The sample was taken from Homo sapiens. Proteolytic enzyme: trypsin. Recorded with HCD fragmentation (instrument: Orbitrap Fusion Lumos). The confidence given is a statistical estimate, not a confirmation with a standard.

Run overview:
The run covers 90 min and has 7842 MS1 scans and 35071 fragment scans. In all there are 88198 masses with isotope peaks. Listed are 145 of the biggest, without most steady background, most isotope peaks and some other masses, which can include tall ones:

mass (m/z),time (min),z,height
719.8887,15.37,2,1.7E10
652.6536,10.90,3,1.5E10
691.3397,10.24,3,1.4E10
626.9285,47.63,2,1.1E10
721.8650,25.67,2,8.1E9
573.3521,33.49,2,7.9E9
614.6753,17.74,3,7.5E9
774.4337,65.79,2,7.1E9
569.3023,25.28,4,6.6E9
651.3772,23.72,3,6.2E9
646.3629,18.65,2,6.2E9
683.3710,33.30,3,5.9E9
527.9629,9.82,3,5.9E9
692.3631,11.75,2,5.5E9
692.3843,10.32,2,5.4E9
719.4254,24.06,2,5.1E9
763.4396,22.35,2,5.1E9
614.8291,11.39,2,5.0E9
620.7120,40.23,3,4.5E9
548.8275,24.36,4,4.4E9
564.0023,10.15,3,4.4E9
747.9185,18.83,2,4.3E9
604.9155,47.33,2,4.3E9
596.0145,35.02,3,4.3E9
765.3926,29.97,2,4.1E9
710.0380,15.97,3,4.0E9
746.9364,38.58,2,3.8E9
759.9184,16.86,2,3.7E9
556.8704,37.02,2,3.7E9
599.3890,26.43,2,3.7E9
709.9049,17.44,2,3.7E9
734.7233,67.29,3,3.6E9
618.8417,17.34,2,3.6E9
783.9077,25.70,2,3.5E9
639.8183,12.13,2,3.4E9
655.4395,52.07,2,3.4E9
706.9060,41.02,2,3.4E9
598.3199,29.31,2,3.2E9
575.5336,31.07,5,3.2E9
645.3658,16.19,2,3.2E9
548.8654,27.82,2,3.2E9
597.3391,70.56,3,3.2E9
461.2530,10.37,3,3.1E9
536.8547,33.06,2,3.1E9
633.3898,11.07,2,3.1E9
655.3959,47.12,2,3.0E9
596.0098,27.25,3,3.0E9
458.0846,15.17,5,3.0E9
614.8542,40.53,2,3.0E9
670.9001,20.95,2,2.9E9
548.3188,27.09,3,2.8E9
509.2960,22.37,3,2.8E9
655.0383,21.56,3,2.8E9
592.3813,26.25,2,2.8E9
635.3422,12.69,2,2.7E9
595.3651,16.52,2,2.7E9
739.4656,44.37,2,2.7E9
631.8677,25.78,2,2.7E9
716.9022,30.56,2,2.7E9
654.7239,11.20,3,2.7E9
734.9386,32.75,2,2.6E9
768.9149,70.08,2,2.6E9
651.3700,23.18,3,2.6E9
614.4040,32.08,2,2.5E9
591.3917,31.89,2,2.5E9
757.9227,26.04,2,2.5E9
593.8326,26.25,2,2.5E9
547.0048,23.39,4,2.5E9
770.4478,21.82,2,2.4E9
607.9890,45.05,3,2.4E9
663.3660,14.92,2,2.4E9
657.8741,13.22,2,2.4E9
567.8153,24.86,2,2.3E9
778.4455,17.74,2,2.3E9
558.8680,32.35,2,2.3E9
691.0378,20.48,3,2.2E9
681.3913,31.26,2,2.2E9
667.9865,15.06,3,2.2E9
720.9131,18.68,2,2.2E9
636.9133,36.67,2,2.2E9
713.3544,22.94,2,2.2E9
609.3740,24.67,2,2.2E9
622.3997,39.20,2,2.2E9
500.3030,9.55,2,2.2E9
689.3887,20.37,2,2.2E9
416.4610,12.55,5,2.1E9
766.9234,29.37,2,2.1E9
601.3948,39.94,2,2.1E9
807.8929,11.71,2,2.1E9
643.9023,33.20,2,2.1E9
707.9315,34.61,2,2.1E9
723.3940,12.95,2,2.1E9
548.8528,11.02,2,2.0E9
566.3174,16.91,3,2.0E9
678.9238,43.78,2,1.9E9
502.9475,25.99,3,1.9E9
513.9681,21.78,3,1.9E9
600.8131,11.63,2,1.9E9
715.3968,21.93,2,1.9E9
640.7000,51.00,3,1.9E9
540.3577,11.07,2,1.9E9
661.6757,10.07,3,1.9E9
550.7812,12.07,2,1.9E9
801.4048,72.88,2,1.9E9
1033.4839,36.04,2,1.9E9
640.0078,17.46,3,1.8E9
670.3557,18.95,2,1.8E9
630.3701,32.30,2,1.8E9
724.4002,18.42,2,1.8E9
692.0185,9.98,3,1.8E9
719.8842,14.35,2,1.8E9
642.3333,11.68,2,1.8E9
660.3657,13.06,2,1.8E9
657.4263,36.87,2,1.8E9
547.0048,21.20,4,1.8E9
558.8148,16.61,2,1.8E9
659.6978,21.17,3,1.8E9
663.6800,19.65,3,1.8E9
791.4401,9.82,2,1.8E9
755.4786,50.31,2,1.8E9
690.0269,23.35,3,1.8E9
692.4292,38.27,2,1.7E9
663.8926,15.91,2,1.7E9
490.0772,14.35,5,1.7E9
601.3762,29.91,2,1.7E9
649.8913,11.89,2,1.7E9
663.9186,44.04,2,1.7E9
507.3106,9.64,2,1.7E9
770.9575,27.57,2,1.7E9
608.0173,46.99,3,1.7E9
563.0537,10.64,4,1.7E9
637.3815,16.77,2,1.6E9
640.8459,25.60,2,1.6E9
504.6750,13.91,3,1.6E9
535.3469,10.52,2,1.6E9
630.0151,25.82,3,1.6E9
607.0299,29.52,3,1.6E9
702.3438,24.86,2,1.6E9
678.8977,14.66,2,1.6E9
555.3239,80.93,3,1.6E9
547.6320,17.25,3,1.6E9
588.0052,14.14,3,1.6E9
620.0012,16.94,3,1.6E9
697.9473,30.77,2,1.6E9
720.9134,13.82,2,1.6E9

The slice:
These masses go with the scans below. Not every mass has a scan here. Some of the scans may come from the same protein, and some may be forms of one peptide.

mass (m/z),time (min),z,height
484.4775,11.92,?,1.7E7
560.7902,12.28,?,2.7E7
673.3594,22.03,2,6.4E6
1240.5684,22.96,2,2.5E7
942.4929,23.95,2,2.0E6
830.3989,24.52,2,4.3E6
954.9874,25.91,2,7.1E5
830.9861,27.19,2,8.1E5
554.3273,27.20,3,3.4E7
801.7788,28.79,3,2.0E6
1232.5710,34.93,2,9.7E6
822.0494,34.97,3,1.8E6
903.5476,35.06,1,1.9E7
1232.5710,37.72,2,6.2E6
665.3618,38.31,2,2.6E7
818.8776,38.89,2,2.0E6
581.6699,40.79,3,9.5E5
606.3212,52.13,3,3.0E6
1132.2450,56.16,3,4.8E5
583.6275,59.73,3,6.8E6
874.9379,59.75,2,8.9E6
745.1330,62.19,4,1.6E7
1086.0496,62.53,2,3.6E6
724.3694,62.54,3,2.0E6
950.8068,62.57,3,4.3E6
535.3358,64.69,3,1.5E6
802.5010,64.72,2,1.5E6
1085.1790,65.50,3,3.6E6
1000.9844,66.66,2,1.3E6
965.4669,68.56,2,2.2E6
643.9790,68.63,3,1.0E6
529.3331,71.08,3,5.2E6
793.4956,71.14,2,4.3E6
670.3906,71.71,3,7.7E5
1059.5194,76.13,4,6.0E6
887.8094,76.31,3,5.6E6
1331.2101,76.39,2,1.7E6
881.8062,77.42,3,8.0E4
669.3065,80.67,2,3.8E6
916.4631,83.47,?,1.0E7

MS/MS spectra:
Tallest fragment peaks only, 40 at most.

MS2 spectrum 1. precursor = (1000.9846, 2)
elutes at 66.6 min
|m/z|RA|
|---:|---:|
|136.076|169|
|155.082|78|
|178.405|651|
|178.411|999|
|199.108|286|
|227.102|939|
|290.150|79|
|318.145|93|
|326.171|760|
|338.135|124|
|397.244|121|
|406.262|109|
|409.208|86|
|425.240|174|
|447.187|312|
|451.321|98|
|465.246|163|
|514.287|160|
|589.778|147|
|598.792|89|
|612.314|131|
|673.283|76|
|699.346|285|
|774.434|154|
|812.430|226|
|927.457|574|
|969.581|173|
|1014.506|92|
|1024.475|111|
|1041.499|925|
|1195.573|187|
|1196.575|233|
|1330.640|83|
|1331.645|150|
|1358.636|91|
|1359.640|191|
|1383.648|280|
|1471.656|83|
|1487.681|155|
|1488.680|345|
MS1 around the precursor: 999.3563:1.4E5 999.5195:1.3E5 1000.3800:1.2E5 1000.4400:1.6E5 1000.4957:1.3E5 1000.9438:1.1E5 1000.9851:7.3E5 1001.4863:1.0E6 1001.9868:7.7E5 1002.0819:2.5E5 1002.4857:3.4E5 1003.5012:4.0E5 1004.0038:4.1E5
Ions assigned: {"136.076": "Imm-Y", "318.145": "internal PGY", "326.171": "internal PEV", "425.240": "internal PEVV", "447.187": "internal PGYE", "465.246": "b1", "514.287": "y5", "612.314": "b2", "673.283": "internal PGYEPE", "699.346": "b3", "812.430": "b4", "927.457": "b5", "1024.475": "b6-NH3", "1041.499": "b6", "1195.573": "b8", "1196.575": "b8 isotope", "1330.640": "a9", "1358.636": "b9", "1487.681": "b10"}
Peptide matches:
1. [+304.2071]-C[+57.0215]FSIDNPGYEPEVVA 0.99

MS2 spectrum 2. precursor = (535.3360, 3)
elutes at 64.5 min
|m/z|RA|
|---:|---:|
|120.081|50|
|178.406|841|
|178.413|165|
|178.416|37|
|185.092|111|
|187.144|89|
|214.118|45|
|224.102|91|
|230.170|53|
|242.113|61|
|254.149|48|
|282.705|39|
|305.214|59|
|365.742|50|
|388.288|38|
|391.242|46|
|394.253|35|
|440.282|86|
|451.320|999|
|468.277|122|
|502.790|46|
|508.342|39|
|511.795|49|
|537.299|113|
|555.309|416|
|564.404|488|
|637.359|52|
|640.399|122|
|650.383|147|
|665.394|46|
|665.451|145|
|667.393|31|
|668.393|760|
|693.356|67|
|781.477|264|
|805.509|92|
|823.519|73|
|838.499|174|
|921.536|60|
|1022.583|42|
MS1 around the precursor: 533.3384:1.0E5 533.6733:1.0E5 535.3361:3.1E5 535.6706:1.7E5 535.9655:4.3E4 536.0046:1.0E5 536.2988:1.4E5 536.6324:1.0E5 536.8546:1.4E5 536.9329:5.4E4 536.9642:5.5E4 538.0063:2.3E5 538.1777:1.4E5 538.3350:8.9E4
Ions assigned: {"282.705": "y2++", "305.214": "whole tag", "440.282": "a1", "451.320": "y1", "468.277": "b1", "537.299": "b2-H2O", "555.309": "b2", "564.404": "y2", "640.399": "a3", "650.383": "b3-H2O", "665.451": "y3", "668.393": "b3", "781.477": "b4", "805.509": "y5-H2O", "823.519": "y5", "838.499": "b5", "921.536": "b6-H2O", "1022.583": "b7-H2O"}
Peptide matches:
1. [+304.2071]-YSILGTTLK[+304.2071] 0.99

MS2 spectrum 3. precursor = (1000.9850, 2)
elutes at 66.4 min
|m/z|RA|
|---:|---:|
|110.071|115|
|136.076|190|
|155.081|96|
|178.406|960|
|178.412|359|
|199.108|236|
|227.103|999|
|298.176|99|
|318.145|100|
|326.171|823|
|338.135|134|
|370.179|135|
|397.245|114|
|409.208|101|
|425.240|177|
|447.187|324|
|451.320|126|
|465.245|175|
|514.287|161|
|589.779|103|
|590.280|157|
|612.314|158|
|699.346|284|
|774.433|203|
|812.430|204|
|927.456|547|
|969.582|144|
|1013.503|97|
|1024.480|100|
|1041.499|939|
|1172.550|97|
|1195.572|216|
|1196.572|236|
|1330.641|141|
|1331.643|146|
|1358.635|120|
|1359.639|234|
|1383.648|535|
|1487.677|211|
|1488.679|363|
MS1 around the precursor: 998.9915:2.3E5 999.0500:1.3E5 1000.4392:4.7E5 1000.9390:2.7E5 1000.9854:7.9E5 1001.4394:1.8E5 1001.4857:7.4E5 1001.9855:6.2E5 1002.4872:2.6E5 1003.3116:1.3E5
Same precursor as scan 1 and at about the same time. The peaks in common include that scan's b3, b4, b5, b6, b8, b9, b10 and y5.
Ions assigned: {"136.076": "Imm-Y", "318.145": "internal PGY", "326.171": "internal PEV", "425.240": "internal PEVV", "447.187": "internal PGYE", "465.245": "b1", "514.287": "y5", "612.314": "b2", "699.346": "b3", "812.430": "b4", "927.456": "b5", "1013.503": "a6", "1024.480": "b6-NH3", "1041.499": "b6", "1195.572": "b8", "1196.572": "b8 isotope", "1330.641": "a9", "1331.643": "a9 isotope", "1358.635": "b9", "1487.677": "b10", "1488.679": "b10 isotope"}
Peptide matches:
1. [+304.2071]-C[+57.0215]FSIDNPGYEPEVVA 0.99

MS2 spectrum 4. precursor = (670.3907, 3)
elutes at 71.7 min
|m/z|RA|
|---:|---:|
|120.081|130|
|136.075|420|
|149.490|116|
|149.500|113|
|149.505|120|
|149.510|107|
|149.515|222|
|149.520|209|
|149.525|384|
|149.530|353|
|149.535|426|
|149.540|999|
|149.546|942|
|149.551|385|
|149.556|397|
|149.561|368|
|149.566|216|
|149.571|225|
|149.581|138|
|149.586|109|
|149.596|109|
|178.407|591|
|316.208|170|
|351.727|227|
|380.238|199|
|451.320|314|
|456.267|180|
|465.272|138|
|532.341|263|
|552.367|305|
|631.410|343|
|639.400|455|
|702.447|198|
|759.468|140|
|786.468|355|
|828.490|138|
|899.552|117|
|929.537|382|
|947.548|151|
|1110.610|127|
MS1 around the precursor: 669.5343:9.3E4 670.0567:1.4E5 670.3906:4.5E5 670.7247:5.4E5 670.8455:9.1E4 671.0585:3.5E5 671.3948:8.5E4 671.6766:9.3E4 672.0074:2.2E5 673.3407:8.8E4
Ions assigned: {"120.081": "Imm-F", "136.075": "Imm-Y", "451.320": "y1", "532.341": "b2", "552.367": "y2", "631.410": "b3", "639.400": "y3", "702.447": "b4", "759.468": "b5", "786.468": "y4", "828.490": "b6-H2O", "899.552": "y5", "929.537": "b7-H2O", "947.548": "b7", "1110.610": "b8"}
Peptide matches:
1. [+304.2071]-NIVAGSTYLFSTK[+304.2071] 0.99

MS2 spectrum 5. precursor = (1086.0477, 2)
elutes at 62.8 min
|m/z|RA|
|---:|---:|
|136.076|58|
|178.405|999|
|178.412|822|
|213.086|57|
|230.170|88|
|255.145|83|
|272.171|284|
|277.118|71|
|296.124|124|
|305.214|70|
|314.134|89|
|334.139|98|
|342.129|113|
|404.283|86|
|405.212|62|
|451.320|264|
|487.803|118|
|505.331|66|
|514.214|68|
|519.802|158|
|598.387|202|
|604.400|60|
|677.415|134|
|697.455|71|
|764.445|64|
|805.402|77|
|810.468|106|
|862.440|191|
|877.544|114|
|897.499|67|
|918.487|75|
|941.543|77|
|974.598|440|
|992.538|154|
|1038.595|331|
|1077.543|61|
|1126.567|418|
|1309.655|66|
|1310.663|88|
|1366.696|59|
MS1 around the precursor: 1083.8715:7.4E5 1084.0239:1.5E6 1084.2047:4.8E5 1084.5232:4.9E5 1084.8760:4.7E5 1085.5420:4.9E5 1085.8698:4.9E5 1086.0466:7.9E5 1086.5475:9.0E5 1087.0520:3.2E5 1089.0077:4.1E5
Ions assigned: {"136.076": "Imm-Y", "255.145": "y2-NH3", "272.171": "y2", "305.214": "whole tag", "805.402": "b5", "862.440": "y8", "918.487": "b6", "1077.543": "precursor-NH3++", "1309.655": "b9", "1310.663": "b9 isotope", "1366.696": "y12"}
Peptide matches:
1. [+304.2071]-GNEAELYIDIGAYGEPR 0.90

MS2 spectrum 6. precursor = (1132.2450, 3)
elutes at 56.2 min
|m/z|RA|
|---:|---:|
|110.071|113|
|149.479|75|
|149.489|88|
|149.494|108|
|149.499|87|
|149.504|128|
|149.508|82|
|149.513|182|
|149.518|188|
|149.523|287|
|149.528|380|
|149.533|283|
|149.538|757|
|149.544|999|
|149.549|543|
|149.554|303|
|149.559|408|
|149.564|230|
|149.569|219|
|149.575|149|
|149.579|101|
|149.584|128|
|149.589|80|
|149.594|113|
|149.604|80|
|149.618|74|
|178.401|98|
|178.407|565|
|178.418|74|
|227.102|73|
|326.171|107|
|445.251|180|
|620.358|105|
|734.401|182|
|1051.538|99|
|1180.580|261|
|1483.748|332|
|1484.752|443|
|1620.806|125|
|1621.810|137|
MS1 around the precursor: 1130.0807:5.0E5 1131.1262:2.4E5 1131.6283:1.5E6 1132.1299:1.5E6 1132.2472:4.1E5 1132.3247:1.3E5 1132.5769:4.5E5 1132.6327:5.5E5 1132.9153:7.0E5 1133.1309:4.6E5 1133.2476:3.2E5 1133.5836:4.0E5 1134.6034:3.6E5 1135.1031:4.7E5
Ions assigned: {"110.071": "Imm-H", "445.251": "y4", "620.358": "b3", "734.401": "b4", "1051.538": "b7", "1180.580": "b8", "1483.748": "y16", "1484.752": "y16 isotope", "1620.806": "y17", "1621.810": "y17 isotope"}
Peptide matches:
1. [+304.2071]-SIDNPGYEPEVVAVHPGGDTVAIGGVDGNVR 0.60

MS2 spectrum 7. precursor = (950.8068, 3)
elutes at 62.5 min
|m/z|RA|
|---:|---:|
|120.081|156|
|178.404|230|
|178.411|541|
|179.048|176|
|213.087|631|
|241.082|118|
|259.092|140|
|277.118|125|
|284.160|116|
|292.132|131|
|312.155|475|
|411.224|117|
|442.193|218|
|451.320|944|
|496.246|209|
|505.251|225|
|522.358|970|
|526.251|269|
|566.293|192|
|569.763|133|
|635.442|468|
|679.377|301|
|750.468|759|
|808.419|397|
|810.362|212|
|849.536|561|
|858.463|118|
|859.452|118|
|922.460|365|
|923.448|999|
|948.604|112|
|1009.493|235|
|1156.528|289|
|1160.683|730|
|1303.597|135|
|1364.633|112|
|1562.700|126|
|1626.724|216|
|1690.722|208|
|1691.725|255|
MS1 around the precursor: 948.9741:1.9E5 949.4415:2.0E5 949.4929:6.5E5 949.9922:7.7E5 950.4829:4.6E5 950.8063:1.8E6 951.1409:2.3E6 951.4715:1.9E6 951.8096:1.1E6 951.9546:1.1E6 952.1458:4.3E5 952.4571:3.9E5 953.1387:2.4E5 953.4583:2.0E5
Ions assigned: {"120.081": "Imm-F", "213.087": "internal PD", "241.082": "internal EE-H2O", "259.092": "internal EE", "277.118": "internal FE", "312.155": "internal PDV", "411.224": "internal PDVV", "451.320": "y1", "522.358": "y2", "526.251": "internal PDVVD", "566.293": "b2", "635.442": "y3", "679.377": "b3", "750.468": "y4", "808.419": "b4", "849.536": "y5", "858.463": "b5-CH4SO", "922.460": "b5", "948.604": "y6", "1009.493": "b6", "1156.528": "b7", "1160.683": "y8", "1303.597": "b8", "1626.724": "b11-CH4SO", "1690.722": "b11", "1691.725": "b11 isotope"}
Peptide matches:
1. [+304.2071]-NM[+15.9949]IENSM[+15.9949]FEEEPDVVDLAK[+304.2071] 0.99

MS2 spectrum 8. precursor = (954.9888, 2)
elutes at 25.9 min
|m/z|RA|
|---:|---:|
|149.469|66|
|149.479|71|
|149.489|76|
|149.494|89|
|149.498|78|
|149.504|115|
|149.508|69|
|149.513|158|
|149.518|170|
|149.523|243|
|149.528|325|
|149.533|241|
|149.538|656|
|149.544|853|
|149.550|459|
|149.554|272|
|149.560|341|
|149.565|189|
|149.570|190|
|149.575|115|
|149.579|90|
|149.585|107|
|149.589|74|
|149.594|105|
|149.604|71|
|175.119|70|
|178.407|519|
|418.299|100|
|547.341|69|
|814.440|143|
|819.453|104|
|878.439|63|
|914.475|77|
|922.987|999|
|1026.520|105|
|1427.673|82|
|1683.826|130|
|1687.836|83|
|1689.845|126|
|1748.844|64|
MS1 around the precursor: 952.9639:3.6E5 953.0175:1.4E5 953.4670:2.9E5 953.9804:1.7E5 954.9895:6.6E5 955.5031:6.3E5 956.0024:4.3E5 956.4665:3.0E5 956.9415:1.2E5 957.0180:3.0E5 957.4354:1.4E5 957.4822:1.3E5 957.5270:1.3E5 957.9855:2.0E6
Ions assigned: {"175.119": "y1", "418.299": "b1", "547.341": "b2", "814.440": "y8-CH4SO", "819.453": "b5", "878.439": "y8", "922.987": "precursor-CH4SO++", "1026.520": "y10-CH4SO", "1427.673": "y14-CH4SO"}
Peptide matches:
1. [+304.2071]-LENGTPDTAAM[+15.9949]ALER 0.70

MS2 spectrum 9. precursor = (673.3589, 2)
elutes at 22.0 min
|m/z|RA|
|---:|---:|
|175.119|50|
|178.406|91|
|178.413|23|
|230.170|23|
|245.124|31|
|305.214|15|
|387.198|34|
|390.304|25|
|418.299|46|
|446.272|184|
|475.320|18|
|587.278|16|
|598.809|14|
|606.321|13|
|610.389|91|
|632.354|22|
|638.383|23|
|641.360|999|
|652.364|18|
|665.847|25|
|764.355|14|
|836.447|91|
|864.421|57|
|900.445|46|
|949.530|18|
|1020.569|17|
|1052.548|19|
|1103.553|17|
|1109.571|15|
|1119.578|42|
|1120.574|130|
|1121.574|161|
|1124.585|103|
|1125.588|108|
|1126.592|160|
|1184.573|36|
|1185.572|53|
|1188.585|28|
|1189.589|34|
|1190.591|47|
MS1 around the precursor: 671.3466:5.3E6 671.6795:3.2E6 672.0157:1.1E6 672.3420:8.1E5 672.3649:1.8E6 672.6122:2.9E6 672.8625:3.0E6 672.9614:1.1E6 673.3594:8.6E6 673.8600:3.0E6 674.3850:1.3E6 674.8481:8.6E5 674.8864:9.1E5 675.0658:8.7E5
Ions assigned: {"175.119": "y1", "245.124": "y2-NH3", "305.214": "whole tag", "390.304": "a1", "418.299": "b1", "446.272": "y4", "475.320": "b2", "610.389": "a3", "638.383": "b3", "641.360": "precursor-CH4SO++", "836.447": "b5-CH4SO", "864.421": "y8-CH4SO", "900.445": "b5", "949.530": "b6-CH4SO", "1020.569": "b7-CH4SO"}
Peptide matches:
1. [+304.2071]-LGYM[+15.9949]DLASR 0.99

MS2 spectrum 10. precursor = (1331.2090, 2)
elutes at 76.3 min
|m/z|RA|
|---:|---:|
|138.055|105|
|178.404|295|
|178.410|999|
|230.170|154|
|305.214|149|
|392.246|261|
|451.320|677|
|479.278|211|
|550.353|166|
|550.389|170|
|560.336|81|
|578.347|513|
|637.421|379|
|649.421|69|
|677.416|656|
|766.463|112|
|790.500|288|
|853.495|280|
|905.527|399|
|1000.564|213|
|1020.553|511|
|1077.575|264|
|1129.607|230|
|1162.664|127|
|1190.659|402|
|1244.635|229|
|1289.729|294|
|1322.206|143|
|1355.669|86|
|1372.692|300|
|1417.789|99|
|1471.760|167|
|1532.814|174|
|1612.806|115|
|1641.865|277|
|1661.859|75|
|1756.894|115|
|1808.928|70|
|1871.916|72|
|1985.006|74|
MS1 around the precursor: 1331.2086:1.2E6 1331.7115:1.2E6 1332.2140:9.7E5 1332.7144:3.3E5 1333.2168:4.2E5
Ions assigned: {"305.214": "whole tag", "392.246": "b1", "451.320": "y1", "479.278": "b2", "550.353": "a3", "550.389": "y2", "560.336": "b3-H2O", "578.347": "b3", "637.421": "y3", "649.421": "a4", "677.416": "b4", "766.463": "y4", "790.500": "b5", "853.495": "y5", "905.527": "b6", "1000.564": "y6", "1020.553": "b7", "1077.575": "b8", "1129.607": "y7", "1162.664": "a9", "1190.659": "b9", "1244.635": "y8", "1289.729": "b10", "1322.206": "precursor-H2O++", "1355.669": "y9-NH3", "1372.692": "y9", "1417.789": "b11", "1471.760": "y10", "1532.814": "b12", "1641.865": "y12", "1661.859": "b13", "1756.894": "y13", "1808.928": "b14", "1871.916": "y14", "1985.006": "y15"}
Peptide matches:
1. [+304.2071]-SSVVLDDGLVQDEFSESVK[+304.2071] 0.99

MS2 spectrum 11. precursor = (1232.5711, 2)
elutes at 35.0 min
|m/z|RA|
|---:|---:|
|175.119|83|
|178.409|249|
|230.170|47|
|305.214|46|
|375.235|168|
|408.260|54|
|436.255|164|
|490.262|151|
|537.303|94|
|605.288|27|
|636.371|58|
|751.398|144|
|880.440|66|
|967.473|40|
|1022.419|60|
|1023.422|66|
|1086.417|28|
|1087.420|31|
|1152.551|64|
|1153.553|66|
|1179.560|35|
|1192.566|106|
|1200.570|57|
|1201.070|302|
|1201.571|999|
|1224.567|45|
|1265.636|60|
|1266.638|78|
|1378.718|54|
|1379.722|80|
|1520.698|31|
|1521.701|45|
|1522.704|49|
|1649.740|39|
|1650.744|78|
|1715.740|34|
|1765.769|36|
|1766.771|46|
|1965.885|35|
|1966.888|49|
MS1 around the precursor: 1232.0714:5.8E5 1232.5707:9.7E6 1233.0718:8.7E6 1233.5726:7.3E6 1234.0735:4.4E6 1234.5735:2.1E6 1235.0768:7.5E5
Ions assigned: {"175.119": "y1", "305.214": "whole tag", "375.235": "y3", "408.260": "a1", "436.255": "b1", "490.262": "y4", "537.303": "b2", "605.288": "y5", "636.371": "b3", "751.398": "b4", "880.440": "b5", "967.473": "b6", "1022.419": "y9-CH4SO", "1023.422": "y9-CH4SO isotope", "1086.417": "y9", "1087.420": "y9 isotope", "1152.551": "b8", "1153.553": "b8 isotope", "1200.570": "precursor-CH4SO++", "1265.636": "b9", "1266.638": "b9 isotope", "1378.718": "b10", "1379.722": "b10 isotope", "1520.698": "y14-CH4SO", "1521.701": "y14-CH4SO isotope", "1522.704": "y14-CH4SO 2nd isotope", "1649.740": "y15-CH4SO", "1650.744": "y15-CH4SO isotope"}
Peptide matches:
1. [+304.2071]-MTVDESGQLISC[+57.0215]SM[+15.9949]DDTVR 0.99

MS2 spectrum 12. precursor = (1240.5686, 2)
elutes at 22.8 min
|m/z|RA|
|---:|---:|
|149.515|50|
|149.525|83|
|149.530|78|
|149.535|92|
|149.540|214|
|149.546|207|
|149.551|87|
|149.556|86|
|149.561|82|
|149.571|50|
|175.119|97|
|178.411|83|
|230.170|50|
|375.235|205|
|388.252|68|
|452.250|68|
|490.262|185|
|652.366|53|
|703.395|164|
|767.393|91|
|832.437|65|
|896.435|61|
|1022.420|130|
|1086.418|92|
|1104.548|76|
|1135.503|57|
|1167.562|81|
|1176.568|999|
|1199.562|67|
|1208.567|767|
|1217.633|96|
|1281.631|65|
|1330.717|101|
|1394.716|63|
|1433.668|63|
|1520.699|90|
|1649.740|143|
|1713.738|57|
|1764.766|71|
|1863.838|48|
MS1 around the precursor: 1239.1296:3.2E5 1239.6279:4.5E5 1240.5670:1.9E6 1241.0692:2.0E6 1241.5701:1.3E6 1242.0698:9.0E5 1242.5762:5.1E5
Against scan 11, the neutral mass is about 16.00 Da heavier. The peaks in common include that scan's y1, y3, y4 and y9. Moved by the same mass: that scan's b1 to 452.250, b3 to 652.366, b4 to 767.393, b5 to 896.435, b9 to 1281.631.
Ions assigned: {"175.119": "y1", "375.235": "y3", "452.250": "b1", "490.262": "y4", "652.366": "b3", "703.395": "b4-CH4SO", "767.393": "b4", "832.437": "b5-CH4SO", "896.435": "b5", "1022.420": "y9-CH4SO", "1086.418": "y9", "1104.548": "b8-CH4SO", "1135.503": "y10-CH4SO", "1208.567": "precursor-CH4SO++", "1217.633": "b9-CH4SO", "1281.631": "b9", "1330.717": "b10-CH4SO", "1394.716": "b10", "1433.668": "y13-CH4SO", "1520.699": "y14-CH4SO", "1649.740": "y15-CH4SO", "1713.738": "y15", "1764.766": "y16-CH4SO", "1863.838": "y17-CH4SO"}
Peptide matches:
1. [+304.2071]-M[+15.9949]TVDESGQLISC[+57.0215]SM[+15.9949]DDTVR 0.99

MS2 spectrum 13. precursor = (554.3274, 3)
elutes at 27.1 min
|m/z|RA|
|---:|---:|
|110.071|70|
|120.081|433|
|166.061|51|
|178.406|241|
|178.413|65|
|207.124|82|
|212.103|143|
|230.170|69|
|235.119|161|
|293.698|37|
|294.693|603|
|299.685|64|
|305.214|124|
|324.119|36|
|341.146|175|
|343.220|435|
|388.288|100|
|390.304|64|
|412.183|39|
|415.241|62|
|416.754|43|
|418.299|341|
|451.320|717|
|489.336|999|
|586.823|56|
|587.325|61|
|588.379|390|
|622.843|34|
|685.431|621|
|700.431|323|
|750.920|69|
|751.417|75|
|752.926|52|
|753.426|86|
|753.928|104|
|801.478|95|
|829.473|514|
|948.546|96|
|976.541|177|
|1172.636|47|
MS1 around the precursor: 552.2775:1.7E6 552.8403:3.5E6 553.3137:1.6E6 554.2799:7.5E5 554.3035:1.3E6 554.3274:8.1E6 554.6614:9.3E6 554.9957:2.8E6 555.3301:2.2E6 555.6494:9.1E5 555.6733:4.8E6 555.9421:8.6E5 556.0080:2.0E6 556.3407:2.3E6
Ions assigned: {"110.071": "Imm-H", "120.081": "Imm-F", "207.124": "internal PH-CO", "212.103": "internal PN", "235.119": "internal PH", "294.693": "y2++", "305.214": "whole tag", "341.146": "internal PNE", "343.220": "y3++", "390.304": "a1", "412.183": "internal APNE", "416.754": "y4++", "418.299": "b1", "451.320": "y1", "489.336": "b2", "586.823": "y7++", "587.325": "y7++ isotope", "588.379": "y2", "685.431": "y3", "700.431": "b4", "801.478": "a5", "829.473": "b5", "948.546": "a6", "976.541": "b6", "1172.636": "y7"}
Peptide matches:
1. [+304.2071]-LAPNEFPHK[+304.2071] 0.99

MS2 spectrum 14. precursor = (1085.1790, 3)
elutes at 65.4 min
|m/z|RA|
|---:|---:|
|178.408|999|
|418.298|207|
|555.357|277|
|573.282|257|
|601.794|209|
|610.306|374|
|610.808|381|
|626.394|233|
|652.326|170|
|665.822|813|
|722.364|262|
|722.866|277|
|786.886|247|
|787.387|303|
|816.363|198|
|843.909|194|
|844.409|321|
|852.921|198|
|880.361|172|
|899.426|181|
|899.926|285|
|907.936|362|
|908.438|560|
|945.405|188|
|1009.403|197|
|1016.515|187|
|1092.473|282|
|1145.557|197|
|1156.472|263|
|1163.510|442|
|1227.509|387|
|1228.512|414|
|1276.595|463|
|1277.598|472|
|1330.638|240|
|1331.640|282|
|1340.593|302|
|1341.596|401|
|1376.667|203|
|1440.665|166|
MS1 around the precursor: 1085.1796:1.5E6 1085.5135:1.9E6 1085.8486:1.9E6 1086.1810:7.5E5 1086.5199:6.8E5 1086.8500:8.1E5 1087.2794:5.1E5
Ions assigned: {"418.298": "b1", "555.357": "b2", "573.282": "b7++", "601.794": "b8++", "626.394": "b3", "665.822": "b9++", "722.364": "b10++", "722.866": "b10++ isotope", "786.886": "b11++", "787.387": "b11++ isotope", "816.363": "y6-CH4SO", "843.909": "b12++", "844.409": "b12++ isotope", "880.361": "y6", "899.426": "b13-NH3++", "899.926": "b13-NH3++ isotope", "907.936": "b13++", "908.438": "b13++ isotope", "945.405": "y7-CH4SO", "1009.403": "y7", "1016.515": "b6", "1092.473": "y8-CH4SO", "1145.557": "b7", "1156.472": "y8", "1163.510": "y9-CH4SO", "1227.509": "y9", "1228.512": "y9 isotope", "1276.595": "y10-CH4SO", "1277.598": "y10-CH4SO isotope", "1330.638": "b9", "1331.640": "b9 isotope", "1340.593": "y10", "1341.596": "y10 isotope"}
Peptide matches:
1. [+304.2071]-LHAC[+57.0215]TEEGQLENQVIAFEWDEM[+15.9949]QR 0.99

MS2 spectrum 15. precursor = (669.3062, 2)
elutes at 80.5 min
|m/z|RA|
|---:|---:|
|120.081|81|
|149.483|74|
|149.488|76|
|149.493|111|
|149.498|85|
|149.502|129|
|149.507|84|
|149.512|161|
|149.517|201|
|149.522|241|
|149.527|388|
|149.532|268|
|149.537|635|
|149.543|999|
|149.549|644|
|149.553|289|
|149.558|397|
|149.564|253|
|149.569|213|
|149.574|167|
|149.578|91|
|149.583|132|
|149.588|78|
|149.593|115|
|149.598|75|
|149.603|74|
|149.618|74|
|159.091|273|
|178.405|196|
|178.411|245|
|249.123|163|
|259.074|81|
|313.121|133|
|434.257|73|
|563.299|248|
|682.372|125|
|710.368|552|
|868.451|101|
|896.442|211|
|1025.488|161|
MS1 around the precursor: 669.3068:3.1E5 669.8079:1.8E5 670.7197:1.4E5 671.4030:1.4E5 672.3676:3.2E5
Ions assigned: {"120.081": "Imm-F", "159.091": "Imm-W", "249.123": "y2-CH4SO", "313.121": "y2", "434.257": "b1", "563.299": "b2", "682.372": "a3", "710.368": "b3", "868.451": "a4", "896.442": "b4", "1025.488": "b5"}
Peptide matches:
1. [+304.2071]-EEFWEM[+15.9949]F 0.98

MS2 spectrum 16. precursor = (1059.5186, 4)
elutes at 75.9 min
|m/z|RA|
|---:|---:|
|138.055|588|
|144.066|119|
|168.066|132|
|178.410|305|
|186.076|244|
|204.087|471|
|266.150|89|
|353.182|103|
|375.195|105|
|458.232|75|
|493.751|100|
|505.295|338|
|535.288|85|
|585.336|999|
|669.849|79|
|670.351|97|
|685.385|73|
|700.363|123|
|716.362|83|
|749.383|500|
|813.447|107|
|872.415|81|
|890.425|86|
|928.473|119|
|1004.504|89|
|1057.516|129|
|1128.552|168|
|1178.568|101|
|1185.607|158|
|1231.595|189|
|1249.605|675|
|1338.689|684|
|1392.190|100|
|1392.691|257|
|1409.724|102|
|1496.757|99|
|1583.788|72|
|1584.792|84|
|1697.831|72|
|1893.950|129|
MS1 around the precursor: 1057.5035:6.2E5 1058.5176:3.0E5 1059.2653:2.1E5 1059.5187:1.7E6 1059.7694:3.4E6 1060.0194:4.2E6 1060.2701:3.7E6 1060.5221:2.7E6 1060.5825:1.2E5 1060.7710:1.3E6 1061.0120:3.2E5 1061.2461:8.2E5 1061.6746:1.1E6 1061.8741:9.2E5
Ions assigned: no ion series assigned
Peptide matches: unidentified

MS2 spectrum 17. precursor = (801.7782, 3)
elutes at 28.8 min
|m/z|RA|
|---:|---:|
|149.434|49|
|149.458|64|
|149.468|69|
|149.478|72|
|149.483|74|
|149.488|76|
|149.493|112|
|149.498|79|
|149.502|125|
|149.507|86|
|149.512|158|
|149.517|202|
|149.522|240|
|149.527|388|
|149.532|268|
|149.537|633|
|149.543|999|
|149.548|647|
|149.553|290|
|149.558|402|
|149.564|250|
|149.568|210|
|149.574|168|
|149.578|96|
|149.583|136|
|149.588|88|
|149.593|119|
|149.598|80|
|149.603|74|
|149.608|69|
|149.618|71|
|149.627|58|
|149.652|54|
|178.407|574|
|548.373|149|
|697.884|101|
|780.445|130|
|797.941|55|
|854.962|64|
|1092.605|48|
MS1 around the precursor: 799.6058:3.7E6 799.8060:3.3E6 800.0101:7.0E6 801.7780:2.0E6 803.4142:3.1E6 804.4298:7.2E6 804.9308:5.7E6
Ions assigned: {"548.373": "y2", "697.884": "b9++", "780.445": "precursor-CH4SO+++", "797.941": "b11++", "854.962": "b12++"}
Peptide matches:
1. [+304.2071]-IIRDEQYTALSNM[+15.9949]PK[+304.2071] 0.90

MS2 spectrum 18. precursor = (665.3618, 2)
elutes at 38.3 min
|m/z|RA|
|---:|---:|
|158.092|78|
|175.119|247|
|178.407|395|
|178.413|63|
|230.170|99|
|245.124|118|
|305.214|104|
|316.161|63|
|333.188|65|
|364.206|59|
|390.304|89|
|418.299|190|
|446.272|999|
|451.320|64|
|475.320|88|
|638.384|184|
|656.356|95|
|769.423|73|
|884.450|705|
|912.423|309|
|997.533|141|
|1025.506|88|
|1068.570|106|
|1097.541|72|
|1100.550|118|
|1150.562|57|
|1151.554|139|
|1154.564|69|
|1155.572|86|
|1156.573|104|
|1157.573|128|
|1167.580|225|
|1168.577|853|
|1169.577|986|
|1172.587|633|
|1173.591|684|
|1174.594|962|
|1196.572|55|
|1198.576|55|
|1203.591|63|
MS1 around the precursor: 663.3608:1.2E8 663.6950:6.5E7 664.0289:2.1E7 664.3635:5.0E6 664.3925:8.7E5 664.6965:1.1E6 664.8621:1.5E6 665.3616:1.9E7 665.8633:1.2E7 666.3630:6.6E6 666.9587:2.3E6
Relative to scan 9, this peptide measures about 15.99 Da lighter. Recurring here: scan 9's b1, b2, b3, y1 and y4. Moved by the same mass: that scan's b5 to 884.450.
Ions assigned: {"158.092": "y1-NH3", "175.119": "y1", "245.124": "y2-NH3", "305.214": "whole tag", "316.161": "y3-NH3", "333.188": "y3", "390.304": "a1", "418.299": "b1", "446.272": "y4", "475.320": "b2", "638.384": "b3", "656.356": "precursor-H2O++", "769.423": "b4", "884.450": "b5", "912.423": "y8", "997.533": "b6", "1068.570": "b7"}
Peptide matches:
1. [+304.2071]-LGYMDLASR 0.99

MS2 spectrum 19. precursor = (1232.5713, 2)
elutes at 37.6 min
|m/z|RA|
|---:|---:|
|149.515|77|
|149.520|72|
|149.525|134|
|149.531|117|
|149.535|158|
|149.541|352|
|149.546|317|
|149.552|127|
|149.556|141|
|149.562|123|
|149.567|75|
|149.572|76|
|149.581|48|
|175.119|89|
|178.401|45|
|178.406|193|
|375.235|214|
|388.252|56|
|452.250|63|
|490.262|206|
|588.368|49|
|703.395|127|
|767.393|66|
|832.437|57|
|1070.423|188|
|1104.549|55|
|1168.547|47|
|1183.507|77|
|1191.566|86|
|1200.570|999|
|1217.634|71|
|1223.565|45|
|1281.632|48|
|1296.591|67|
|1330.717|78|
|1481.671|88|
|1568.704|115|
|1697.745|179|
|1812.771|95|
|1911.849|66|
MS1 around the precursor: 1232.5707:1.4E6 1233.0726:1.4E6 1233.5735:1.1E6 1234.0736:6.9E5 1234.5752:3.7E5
Same precursor as scan 11, but 3 min later. A modification may sit on another residue here, which would move the fragments between the two sites. The peaks in common include scan 11's y1, y3 and y4.
Ions assigned: {"175.119": "y1", "375.235": "y3", "452.250": "b1", "490.262": "y4", "588.368": "b3-CH4SO", "703.395": "b4-CH4SO", "767.393": "b4", "832.437": "b5-CH4SO", "1070.423": "y9", "1104.549": "b8-CH4SO", "1168.547": "b8", "1183.507": "y10", "1200.570": "precursor-CH4SO++", "1217.634": "b9-CH4SO", "1223.565": "precursor-H2O++", "1281.632": "b9", "1296.591": "y11", "1330.717": "b10-CH4SO", "1481.671": "y13", "1568.704": "y14", "1697.745": "y15", "1812.771": "y16", "1911.849": "y17"}
Peptide matches:
1. [+304.2071]-M[+15.9949]TVDESGQLISC[+57.0215]SMDDTVR 0.99

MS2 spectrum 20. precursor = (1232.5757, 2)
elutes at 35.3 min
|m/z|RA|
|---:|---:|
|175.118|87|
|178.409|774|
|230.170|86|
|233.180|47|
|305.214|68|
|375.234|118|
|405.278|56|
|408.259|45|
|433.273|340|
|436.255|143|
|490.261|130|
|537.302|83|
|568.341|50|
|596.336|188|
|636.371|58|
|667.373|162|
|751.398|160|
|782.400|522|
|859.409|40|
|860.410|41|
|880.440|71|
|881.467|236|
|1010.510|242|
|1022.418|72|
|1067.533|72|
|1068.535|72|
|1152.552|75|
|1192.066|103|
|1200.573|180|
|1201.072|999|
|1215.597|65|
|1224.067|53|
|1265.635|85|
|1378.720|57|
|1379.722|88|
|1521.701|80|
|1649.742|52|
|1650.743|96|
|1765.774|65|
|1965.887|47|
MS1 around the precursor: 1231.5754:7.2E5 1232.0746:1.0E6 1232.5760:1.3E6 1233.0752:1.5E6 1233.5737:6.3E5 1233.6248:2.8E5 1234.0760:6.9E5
Same precursor as scan 19, but 2 min earlier. A modification may sit on another residue here, which would move the fragments between the two sites. The peaks in common include that scan's y1, y3 and y4.
Ions assigned: {"175.118": "y1", "305.214": "whole tag", "375.234": "y3", "408.259": "a1", "436.255": "b1", "490.261": "y4", "537.302": "b2", "636.371": "b3", "751.398": "b4", "880.440": "b5", "1022.418": "y9-CH4SO", "1152.552": "b8", "1200.573": "precursor-CH4SO++", "1265.635": "b9", "1378.720": "b10", "1379.722": "b10 isotope", "1649.742": "y15-CH4SO", "1650.743": "y15-CH4SO isotope"}
Peptide matches:
1. [+304.2071]-MTVDESGQLISC[+57.0215]SM[+15.9949]DDTVR 0.99

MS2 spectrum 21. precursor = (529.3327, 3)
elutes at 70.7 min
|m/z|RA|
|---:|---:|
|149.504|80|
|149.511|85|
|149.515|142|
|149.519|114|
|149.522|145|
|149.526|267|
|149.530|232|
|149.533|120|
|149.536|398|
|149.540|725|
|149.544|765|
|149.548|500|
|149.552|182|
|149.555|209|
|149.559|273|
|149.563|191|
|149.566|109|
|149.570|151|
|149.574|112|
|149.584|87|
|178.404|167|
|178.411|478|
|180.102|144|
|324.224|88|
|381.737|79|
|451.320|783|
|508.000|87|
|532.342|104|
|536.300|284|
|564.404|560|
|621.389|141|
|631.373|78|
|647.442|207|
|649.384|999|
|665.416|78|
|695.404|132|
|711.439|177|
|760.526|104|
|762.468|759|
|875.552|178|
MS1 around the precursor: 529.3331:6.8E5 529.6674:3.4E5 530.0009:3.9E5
Ions assigned: {"451.320": "y1", "508.000": "precursor-CH4SO+++", "536.300": "b3", "564.404": "y2", "621.389": "a4", "631.373": "b4-H2O", "647.442": "y3-CH4SO", "649.384": "b4", "711.439": "y3", "760.526": "y4-CH4SO", "762.468": "b5", "875.552": "b6"}
Peptide matches:
1. [+304.2071]-GSSLLLM[+15.9949]LK[+304.2071] 0.99

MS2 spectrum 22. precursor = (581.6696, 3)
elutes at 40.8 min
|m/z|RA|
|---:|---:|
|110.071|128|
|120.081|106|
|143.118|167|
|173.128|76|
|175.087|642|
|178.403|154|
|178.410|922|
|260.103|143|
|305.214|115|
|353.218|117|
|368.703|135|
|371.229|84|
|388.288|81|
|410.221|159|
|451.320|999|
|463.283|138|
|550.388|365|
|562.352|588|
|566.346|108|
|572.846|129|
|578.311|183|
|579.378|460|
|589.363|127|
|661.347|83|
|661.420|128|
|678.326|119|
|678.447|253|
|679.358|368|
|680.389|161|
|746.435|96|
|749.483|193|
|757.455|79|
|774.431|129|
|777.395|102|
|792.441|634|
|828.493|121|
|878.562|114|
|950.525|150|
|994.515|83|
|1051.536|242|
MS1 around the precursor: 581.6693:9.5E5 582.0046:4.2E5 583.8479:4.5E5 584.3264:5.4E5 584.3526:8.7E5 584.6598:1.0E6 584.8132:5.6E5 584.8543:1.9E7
Ions assigned: {"120.081": "Imm-F", "305.214": "whole tag", "451.320": "y1", "463.283": "b2", "562.352": "b3", "566.346": "y2", "680.389": "y3", "746.435": "b5", "950.525": "b7"}
Peptide matches:
1. [+304.2071]-SAVPSFGINDK[+304.2071] 0.99

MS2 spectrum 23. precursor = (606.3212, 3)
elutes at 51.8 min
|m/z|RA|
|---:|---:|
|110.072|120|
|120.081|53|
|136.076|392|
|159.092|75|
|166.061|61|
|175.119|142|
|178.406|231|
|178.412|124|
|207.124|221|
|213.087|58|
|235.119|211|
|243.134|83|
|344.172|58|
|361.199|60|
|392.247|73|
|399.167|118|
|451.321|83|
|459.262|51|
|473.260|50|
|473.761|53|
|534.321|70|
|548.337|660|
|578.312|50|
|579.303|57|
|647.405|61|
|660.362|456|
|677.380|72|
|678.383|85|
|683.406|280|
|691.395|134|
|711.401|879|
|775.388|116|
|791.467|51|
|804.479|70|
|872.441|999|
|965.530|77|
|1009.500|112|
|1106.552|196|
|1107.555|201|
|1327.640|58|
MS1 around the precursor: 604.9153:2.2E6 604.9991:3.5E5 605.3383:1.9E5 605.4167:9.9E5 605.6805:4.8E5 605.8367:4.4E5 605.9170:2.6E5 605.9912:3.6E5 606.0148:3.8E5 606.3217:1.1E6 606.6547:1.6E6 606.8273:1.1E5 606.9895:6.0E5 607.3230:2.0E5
Ions assigned: {"110.072": "Imm-H", "136.076": "Imm-Y", "159.092": "Imm-W", "175.119": "y1", "207.124": "internal PH-CO", "213.087": "internal PD", "235.119": "internal PH", "344.172": "y2-NH3", "361.199": "y2", "392.247": "b1", "399.167": "internal PDW", "473.260": "b6++", "473.761": "b6++ isotope", "548.337": "b3", "579.303": "b8++", "660.362": "y4", "683.406": "a4", "711.401": "b4", "775.388": "y5", "872.441": "y6", "1009.500": "y7", "1106.552": "y8", "1107.555": "y8 isotope"}
Peptide matches:
1. [+304.2071]-SVGYPHPDWIWR 0.99

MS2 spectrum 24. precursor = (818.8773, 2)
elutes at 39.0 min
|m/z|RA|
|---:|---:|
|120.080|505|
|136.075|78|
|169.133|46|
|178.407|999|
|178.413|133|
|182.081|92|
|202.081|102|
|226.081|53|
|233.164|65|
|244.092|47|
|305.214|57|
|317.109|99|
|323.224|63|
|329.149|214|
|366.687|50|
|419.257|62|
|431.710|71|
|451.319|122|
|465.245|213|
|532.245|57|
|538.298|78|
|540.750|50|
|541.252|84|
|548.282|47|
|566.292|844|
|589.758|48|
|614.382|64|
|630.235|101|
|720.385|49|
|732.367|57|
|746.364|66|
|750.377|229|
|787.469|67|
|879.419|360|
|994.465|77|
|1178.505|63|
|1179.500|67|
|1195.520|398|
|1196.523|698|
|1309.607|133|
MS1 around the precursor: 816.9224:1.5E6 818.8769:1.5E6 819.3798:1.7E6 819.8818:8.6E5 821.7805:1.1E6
Ions assigned: {"120.080": "Imm-F", "136.075": "Imm-Y", "182.081": "y1", "202.081": "internal NS", "226.081": "internal EN-H2O", "244.092": "internal EN", "305.214": "whole tag", "317.109": "internal NSD", "329.149": "y2", "465.245": "b1", "538.298": "a2", "548.282": "b2-H2O", "566.292": "b2", "630.235": "internal PSENSD", "732.367": "b4-H2O", "750.377": "b4", "879.419": "b5", "1178.505": "b8-NH3", "1179.500": "b8-NH3 isotope", "1195.520": "b8"}
Peptide matches:
1. [+304.2071]-C[+57.0215]TPSENSDLFY 0.99

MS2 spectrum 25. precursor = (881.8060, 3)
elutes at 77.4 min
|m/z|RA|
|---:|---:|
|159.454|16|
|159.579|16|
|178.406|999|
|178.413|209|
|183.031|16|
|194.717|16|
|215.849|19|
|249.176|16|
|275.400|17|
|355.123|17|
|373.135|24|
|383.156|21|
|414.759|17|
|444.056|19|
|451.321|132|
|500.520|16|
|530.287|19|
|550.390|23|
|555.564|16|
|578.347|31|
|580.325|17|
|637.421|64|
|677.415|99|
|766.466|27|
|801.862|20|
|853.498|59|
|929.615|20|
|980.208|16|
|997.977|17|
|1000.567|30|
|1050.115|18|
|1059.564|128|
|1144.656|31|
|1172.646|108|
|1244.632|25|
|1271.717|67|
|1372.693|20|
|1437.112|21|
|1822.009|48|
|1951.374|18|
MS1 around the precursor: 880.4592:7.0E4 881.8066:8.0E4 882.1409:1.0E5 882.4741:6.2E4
Ions assigned: {"355.123": "internal QDE-H2O", "373.135": "internal QDE", "383.156": "internal LDD[-18.0106]G", "451.321": "y1", "550.390": "y2", "578.347": "b3", "637.421": "y3", "677.415": "b4", "766.466": "y4", "853.498": "y5", "1000.567": "y6", "1059.564": "b8", "1144.656": "a9", "1172.646": "b9", "1244.632": "y8", "1271.717": "b10", "1372.693": "y9"}
Peptide matches:
1. [+304.2071]-SSVVLDD[-18.0106]GLVQDEFSESVK[+304.2071] 0.45
2. [+304.2071]-SSVVLD[-18.0106]DGLVQDEFSESVK[+304.2071] 0.40
Too few site-determining ions to place the modification firmly.

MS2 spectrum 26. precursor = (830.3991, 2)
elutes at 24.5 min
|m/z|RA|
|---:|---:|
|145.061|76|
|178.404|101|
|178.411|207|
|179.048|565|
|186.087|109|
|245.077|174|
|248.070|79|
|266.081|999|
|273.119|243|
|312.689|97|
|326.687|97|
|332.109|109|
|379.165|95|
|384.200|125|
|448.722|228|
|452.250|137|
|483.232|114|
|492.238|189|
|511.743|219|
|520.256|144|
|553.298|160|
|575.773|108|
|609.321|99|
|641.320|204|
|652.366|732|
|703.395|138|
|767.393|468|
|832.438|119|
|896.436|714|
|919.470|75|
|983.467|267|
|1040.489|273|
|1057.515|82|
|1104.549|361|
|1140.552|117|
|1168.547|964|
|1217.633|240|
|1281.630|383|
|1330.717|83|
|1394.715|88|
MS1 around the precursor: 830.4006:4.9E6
Against scan 19, the neutral mass is about 804.34 Da lighter. Shared peaks include that scan's b1, b4, b8 and b9. Shifted by that mass: scan 19's y9 to 266.081 (y2 here), y10 to 379.165 (y3 here).
Ions assigned: {"145.061": "internal SG", "179.048": "y1", "186.087": "internal GQ", "245.077": "internal DE", "248.070": "y2-H2O", "266.081": "y2", "273.119": "internal SGQ", "332.109": "internal DES", "379.165": "y3", "452.250": "b1", "553.298": "b2", "652.366": "b3", "703.395": "b4-CH4SO", "767.393": "b4", "832.438": "b5-CH4SO", "896.436": "b5", "919.470": "b6-CH4SO", "983.467": "b6", "1040.489": "b7", "1104.549": "b8-CH4SO", "1140.552": "a8", "1168.547": "b8", "1217.633": "b9-CH4SO", "1281.630": "b9", "1330.717": "b10-CH4SO", "1394.715": "b10"}
Peptide matches:
1. [+304.2071]-M[+15.9949]TVDESGQLISC[+57.0215] 0.99

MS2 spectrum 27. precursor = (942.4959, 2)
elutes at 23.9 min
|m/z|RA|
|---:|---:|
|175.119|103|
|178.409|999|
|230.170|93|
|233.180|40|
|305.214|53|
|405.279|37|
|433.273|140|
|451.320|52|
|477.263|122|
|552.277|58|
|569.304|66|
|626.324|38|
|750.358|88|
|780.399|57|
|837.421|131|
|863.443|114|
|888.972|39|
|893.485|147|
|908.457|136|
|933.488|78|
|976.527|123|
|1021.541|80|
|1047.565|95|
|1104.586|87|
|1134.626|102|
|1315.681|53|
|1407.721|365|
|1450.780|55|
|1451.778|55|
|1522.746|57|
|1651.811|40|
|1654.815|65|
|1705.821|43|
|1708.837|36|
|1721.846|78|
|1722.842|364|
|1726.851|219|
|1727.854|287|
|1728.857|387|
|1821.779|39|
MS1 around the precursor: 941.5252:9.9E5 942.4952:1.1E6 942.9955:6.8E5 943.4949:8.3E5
Ions assigned: {"175.119": "y1", "305.214": "whole tag", "477.263": "b2", "552.277": "y5-NH3", "569.304": "y5", "626.324": "y6", "750.358": "b5", "780.399": "y8", "837.421": "y9", "863.443": "b6", "908.457": "y10", "933.488": "precursor-H2O++", "976.527": "b7", "1021.541": "y11", "1047.565": "b8", "1104.586": "b9", "1134.626": "y12", "1315.681": "b12", "1407.721": "y15", "1522.746": "y16"}
Peptide matches:
1. [+304.2071]-GDGSELLAGPGGPPAER 0.99

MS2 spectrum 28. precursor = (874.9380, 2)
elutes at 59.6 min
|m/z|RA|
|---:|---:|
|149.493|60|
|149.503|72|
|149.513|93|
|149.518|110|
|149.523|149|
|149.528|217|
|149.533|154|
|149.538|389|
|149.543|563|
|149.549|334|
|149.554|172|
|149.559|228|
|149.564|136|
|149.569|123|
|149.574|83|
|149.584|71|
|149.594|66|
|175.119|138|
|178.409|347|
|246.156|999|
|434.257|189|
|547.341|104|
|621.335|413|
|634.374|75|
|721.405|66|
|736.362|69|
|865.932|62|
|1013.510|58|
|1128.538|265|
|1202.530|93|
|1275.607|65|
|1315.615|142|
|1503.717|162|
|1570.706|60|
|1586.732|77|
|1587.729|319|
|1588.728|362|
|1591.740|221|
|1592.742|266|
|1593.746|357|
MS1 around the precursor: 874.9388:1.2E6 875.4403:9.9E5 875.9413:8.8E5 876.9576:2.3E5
Ions assigned: {"175.119": "y1", "246.156": "y2", "434.257": "b1", "547.341": "b2", "621.335": "y5", "634.374": "b3", "721.405": "b4", "736.362": "y6", "865.932": "precursor-H2O++", "1013.510": "b6", "1128.538": "b7", "1202.530": "y10", "1275.607": "b8", "1315.615": "y11", "1503.717": "b10"}
Peptide matches:
1. [+304.2071]-ELSSYEDFLDAR 0.99

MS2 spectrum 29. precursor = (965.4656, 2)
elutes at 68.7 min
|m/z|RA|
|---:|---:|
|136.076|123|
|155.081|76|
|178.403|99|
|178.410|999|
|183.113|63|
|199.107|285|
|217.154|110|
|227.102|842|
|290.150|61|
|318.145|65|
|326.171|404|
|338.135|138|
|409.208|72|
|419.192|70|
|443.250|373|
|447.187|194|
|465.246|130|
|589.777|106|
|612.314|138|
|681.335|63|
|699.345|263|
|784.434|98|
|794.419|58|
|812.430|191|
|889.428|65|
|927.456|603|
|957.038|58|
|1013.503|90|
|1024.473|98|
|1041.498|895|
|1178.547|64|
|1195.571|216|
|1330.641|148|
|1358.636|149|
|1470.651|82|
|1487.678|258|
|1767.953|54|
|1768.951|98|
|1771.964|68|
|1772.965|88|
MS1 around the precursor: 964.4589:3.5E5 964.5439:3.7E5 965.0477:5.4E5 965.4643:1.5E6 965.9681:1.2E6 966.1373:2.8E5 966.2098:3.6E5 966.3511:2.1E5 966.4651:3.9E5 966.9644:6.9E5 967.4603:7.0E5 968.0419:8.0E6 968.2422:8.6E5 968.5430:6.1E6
Compared with scan 1, this peptide measures about 71.04 Da lighter. Shared peaks include scan 1's b2, b3, b4, b5, b6, b8, b9 and b10. Shifted by that mass: that scan's y5 to 443.250 (y4 here).
Ions assigned: {"136.076": "Imm-Y", "155.081": "internal PG", "199.107": "internal EP-CO", "217.154": "y2", "227.102": "internal EP", "318.145": "internal PGY", "326.171": "internal PEV", "443.250": "y4", "447.187": "internal PGYE", "465.246": "b1", "612.314": "b2", "681.335": "b3-H2O", "699.345": "b3", "784.434": "a4", "794.419": "b4-H2O", "812.430": "b4", "889.428": "y8", "927.456": "b5", "1013.503": "a6", "1024.473": "b6-NH3", "1041.498": "b6", "1178.547": "b8-NH3", "1195.571": "b8", "1330.641": "a9", "1358.636": "b9", "1470.651": "b10-NH3", "1487.678": "b10"}
Peptide matches:
1. [+304.2071]-C[+57.0215]FSIDNPGYEPEVV 0.99

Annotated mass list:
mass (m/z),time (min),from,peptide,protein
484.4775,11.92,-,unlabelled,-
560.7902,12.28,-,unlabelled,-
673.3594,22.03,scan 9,[+304.2071]-LGYM[+15.9949]DLASR,LNPEP
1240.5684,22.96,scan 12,[+304.2071]-M[+15.9949]TVDESGQLISC[+57.0215]SM[+15.9949]DDTVR,WDR1
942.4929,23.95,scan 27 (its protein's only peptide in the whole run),[+304.2071]-GDGSELLAGPGGPPAER,PRR12 (rests on one peptide)
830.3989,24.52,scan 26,[+304.2071]-M[+15.9949]TVDESGQLISC[+57.0215],WDR1
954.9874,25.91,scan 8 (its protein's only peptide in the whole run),[+304.2071]-LENGTPDTAAM[+15.9949]ALER (uncertain),"NAPG, if the peptide is right (rests on one peptide)"
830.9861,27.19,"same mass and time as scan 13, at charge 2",[+304.2071]-LAPNEFPHK[+304.2071],SNX27
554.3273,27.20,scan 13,[+304.2071]-LAPNEFPHK[+304.2071],SNX27
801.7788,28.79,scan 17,[+304.2071]-IIRDEQYTALSNM[+15.9949]PK[+304.2071],LNPEP
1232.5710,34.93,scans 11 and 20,[+304.2071]-MTVDESGQLISC[+57.0215]SM[+15.9949]DDTVR,WDR1
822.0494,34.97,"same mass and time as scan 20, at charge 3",[+304.2071]-MTVDESGQLISC[+57.0215]SM[+15.9949]DDTVR,WDR1
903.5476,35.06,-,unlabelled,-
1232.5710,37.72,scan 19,[+304.2071]-M[+15.9949]TVDESGQLISC[+57.0215]SMDDTVR,WDR1
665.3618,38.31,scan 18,[+304.2071]-LGYMDLASR,LNPEP
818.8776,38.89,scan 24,[+304.2071]-C[+57.0215]TPSENSDLFY,DHCR24
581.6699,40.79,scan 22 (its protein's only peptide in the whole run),[+304.2071]-SAVPSFGINDK[+304.2071],BBS7 (rests on one peptide)
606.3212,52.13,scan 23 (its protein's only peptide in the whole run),[+304.2071]-SVGYPHPDWIWR,NPTN (rests on one peptide)
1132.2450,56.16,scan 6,[+304.2071]-SIDNPGYEPEVVAVHPGGDTVAIGGVDGNVR (uncertain),"WDR1, if the peptide is right"
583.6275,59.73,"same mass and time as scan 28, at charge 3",[+304.2071]-ELSSYEDFLDAR,LNPEP
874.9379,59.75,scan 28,[+304.2071]-ELSSYEDFLDAR,LNPEP
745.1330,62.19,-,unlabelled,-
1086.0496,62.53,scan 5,[+304.2071]-GNEAELYIDIGAYGEPR,DHCR24
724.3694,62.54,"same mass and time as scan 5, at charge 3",[+304.2071]-GNEAELYIDIGAYGEPR,DHCR24
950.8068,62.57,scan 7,[+304.2071]-NM[+15.9949]IENSM[+15.9949]FEEEPDVVDLAK[+304.2071],LNPEP
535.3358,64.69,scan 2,[+304.2071]-YSILGTTLK[+304.2071],WDR1
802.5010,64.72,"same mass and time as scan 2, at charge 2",[+304.2071]-YSILGTTLK[+304.2071],WDR1
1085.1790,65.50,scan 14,[+304.2071]-LHAC[+57.0215]TEEGQLENQVIAFEWDEM[+15.9949]QR,SNX27
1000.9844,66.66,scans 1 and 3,[+304.2071]-C[+57.0215]FSIDNPGYEPEVVA,WDR1
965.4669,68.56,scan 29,[+304.2071]-C[+57.0215]FSIDNPGYEPEVV,WDR1
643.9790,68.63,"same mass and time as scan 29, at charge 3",[+304.2071]-C[+57.0215]FSIDNPGYEPEVV,WDR1
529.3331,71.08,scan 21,[+304.2071]-GSSLLLM[+15.9949]LK[+304.2071],LNPEP
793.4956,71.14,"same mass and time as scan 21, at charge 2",[+304.2071]-GSSLLLM[+15.9949]LK[+304.2071],LNPEP
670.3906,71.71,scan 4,[+304.2071]-NIVAGSTYLFSTK[+304.2071],LNPEP
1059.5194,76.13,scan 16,unlabelled,-
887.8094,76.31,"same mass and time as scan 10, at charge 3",[+304.2071]-SSVVLDDGLVQDEFSESVK[+304.2071],LNPEP
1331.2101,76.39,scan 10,[+304.2071]-SSVVLDDGLVQDEFSESVK[+304.2071],LNPEP
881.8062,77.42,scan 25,[+304.2071]-SSVVLDD[-18.0106]GLVQDEFSESVK[+304.2071] (site uncertain),LNPEP
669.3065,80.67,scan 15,[+304.2071]-EEFWEM[+15.9949]F,DHCR24
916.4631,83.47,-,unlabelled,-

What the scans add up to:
- Scans 1, 2, 3, 11, 12, 19, 20, 26 and 29: 5 peptides of WD repeat-containing protein 1 (WDR1, O75083). These scans cover residues 371-389, 438-452 and 472-480 of its 606 residues. Scan 6 may belong here too.
- Scans 4, 7, 9, 10, 17, 18, 21, 25 and 28: 7 peptides of Leucyl-cystinyl aminopeptidase (LNPEP, Q9UIQ6). These scans cover residues 14-32, 319-333, 335-353, 504-515, 552-560, 782-790 and 965-977 of its 1025 residues.
- Scans 5, 15 and 24: 3 peptides of Delta(24)-sterol reductase (DHCR24, Q15392). These scans cover residues 202-212, 428-444 and 479-485 of its 516 residues.
- Scans 13 and 14: 2 peptides of Sorting nexin-27 (SNX27, Q96L92). These scans cover residues 332-340 and 453-476 of its 541 residues.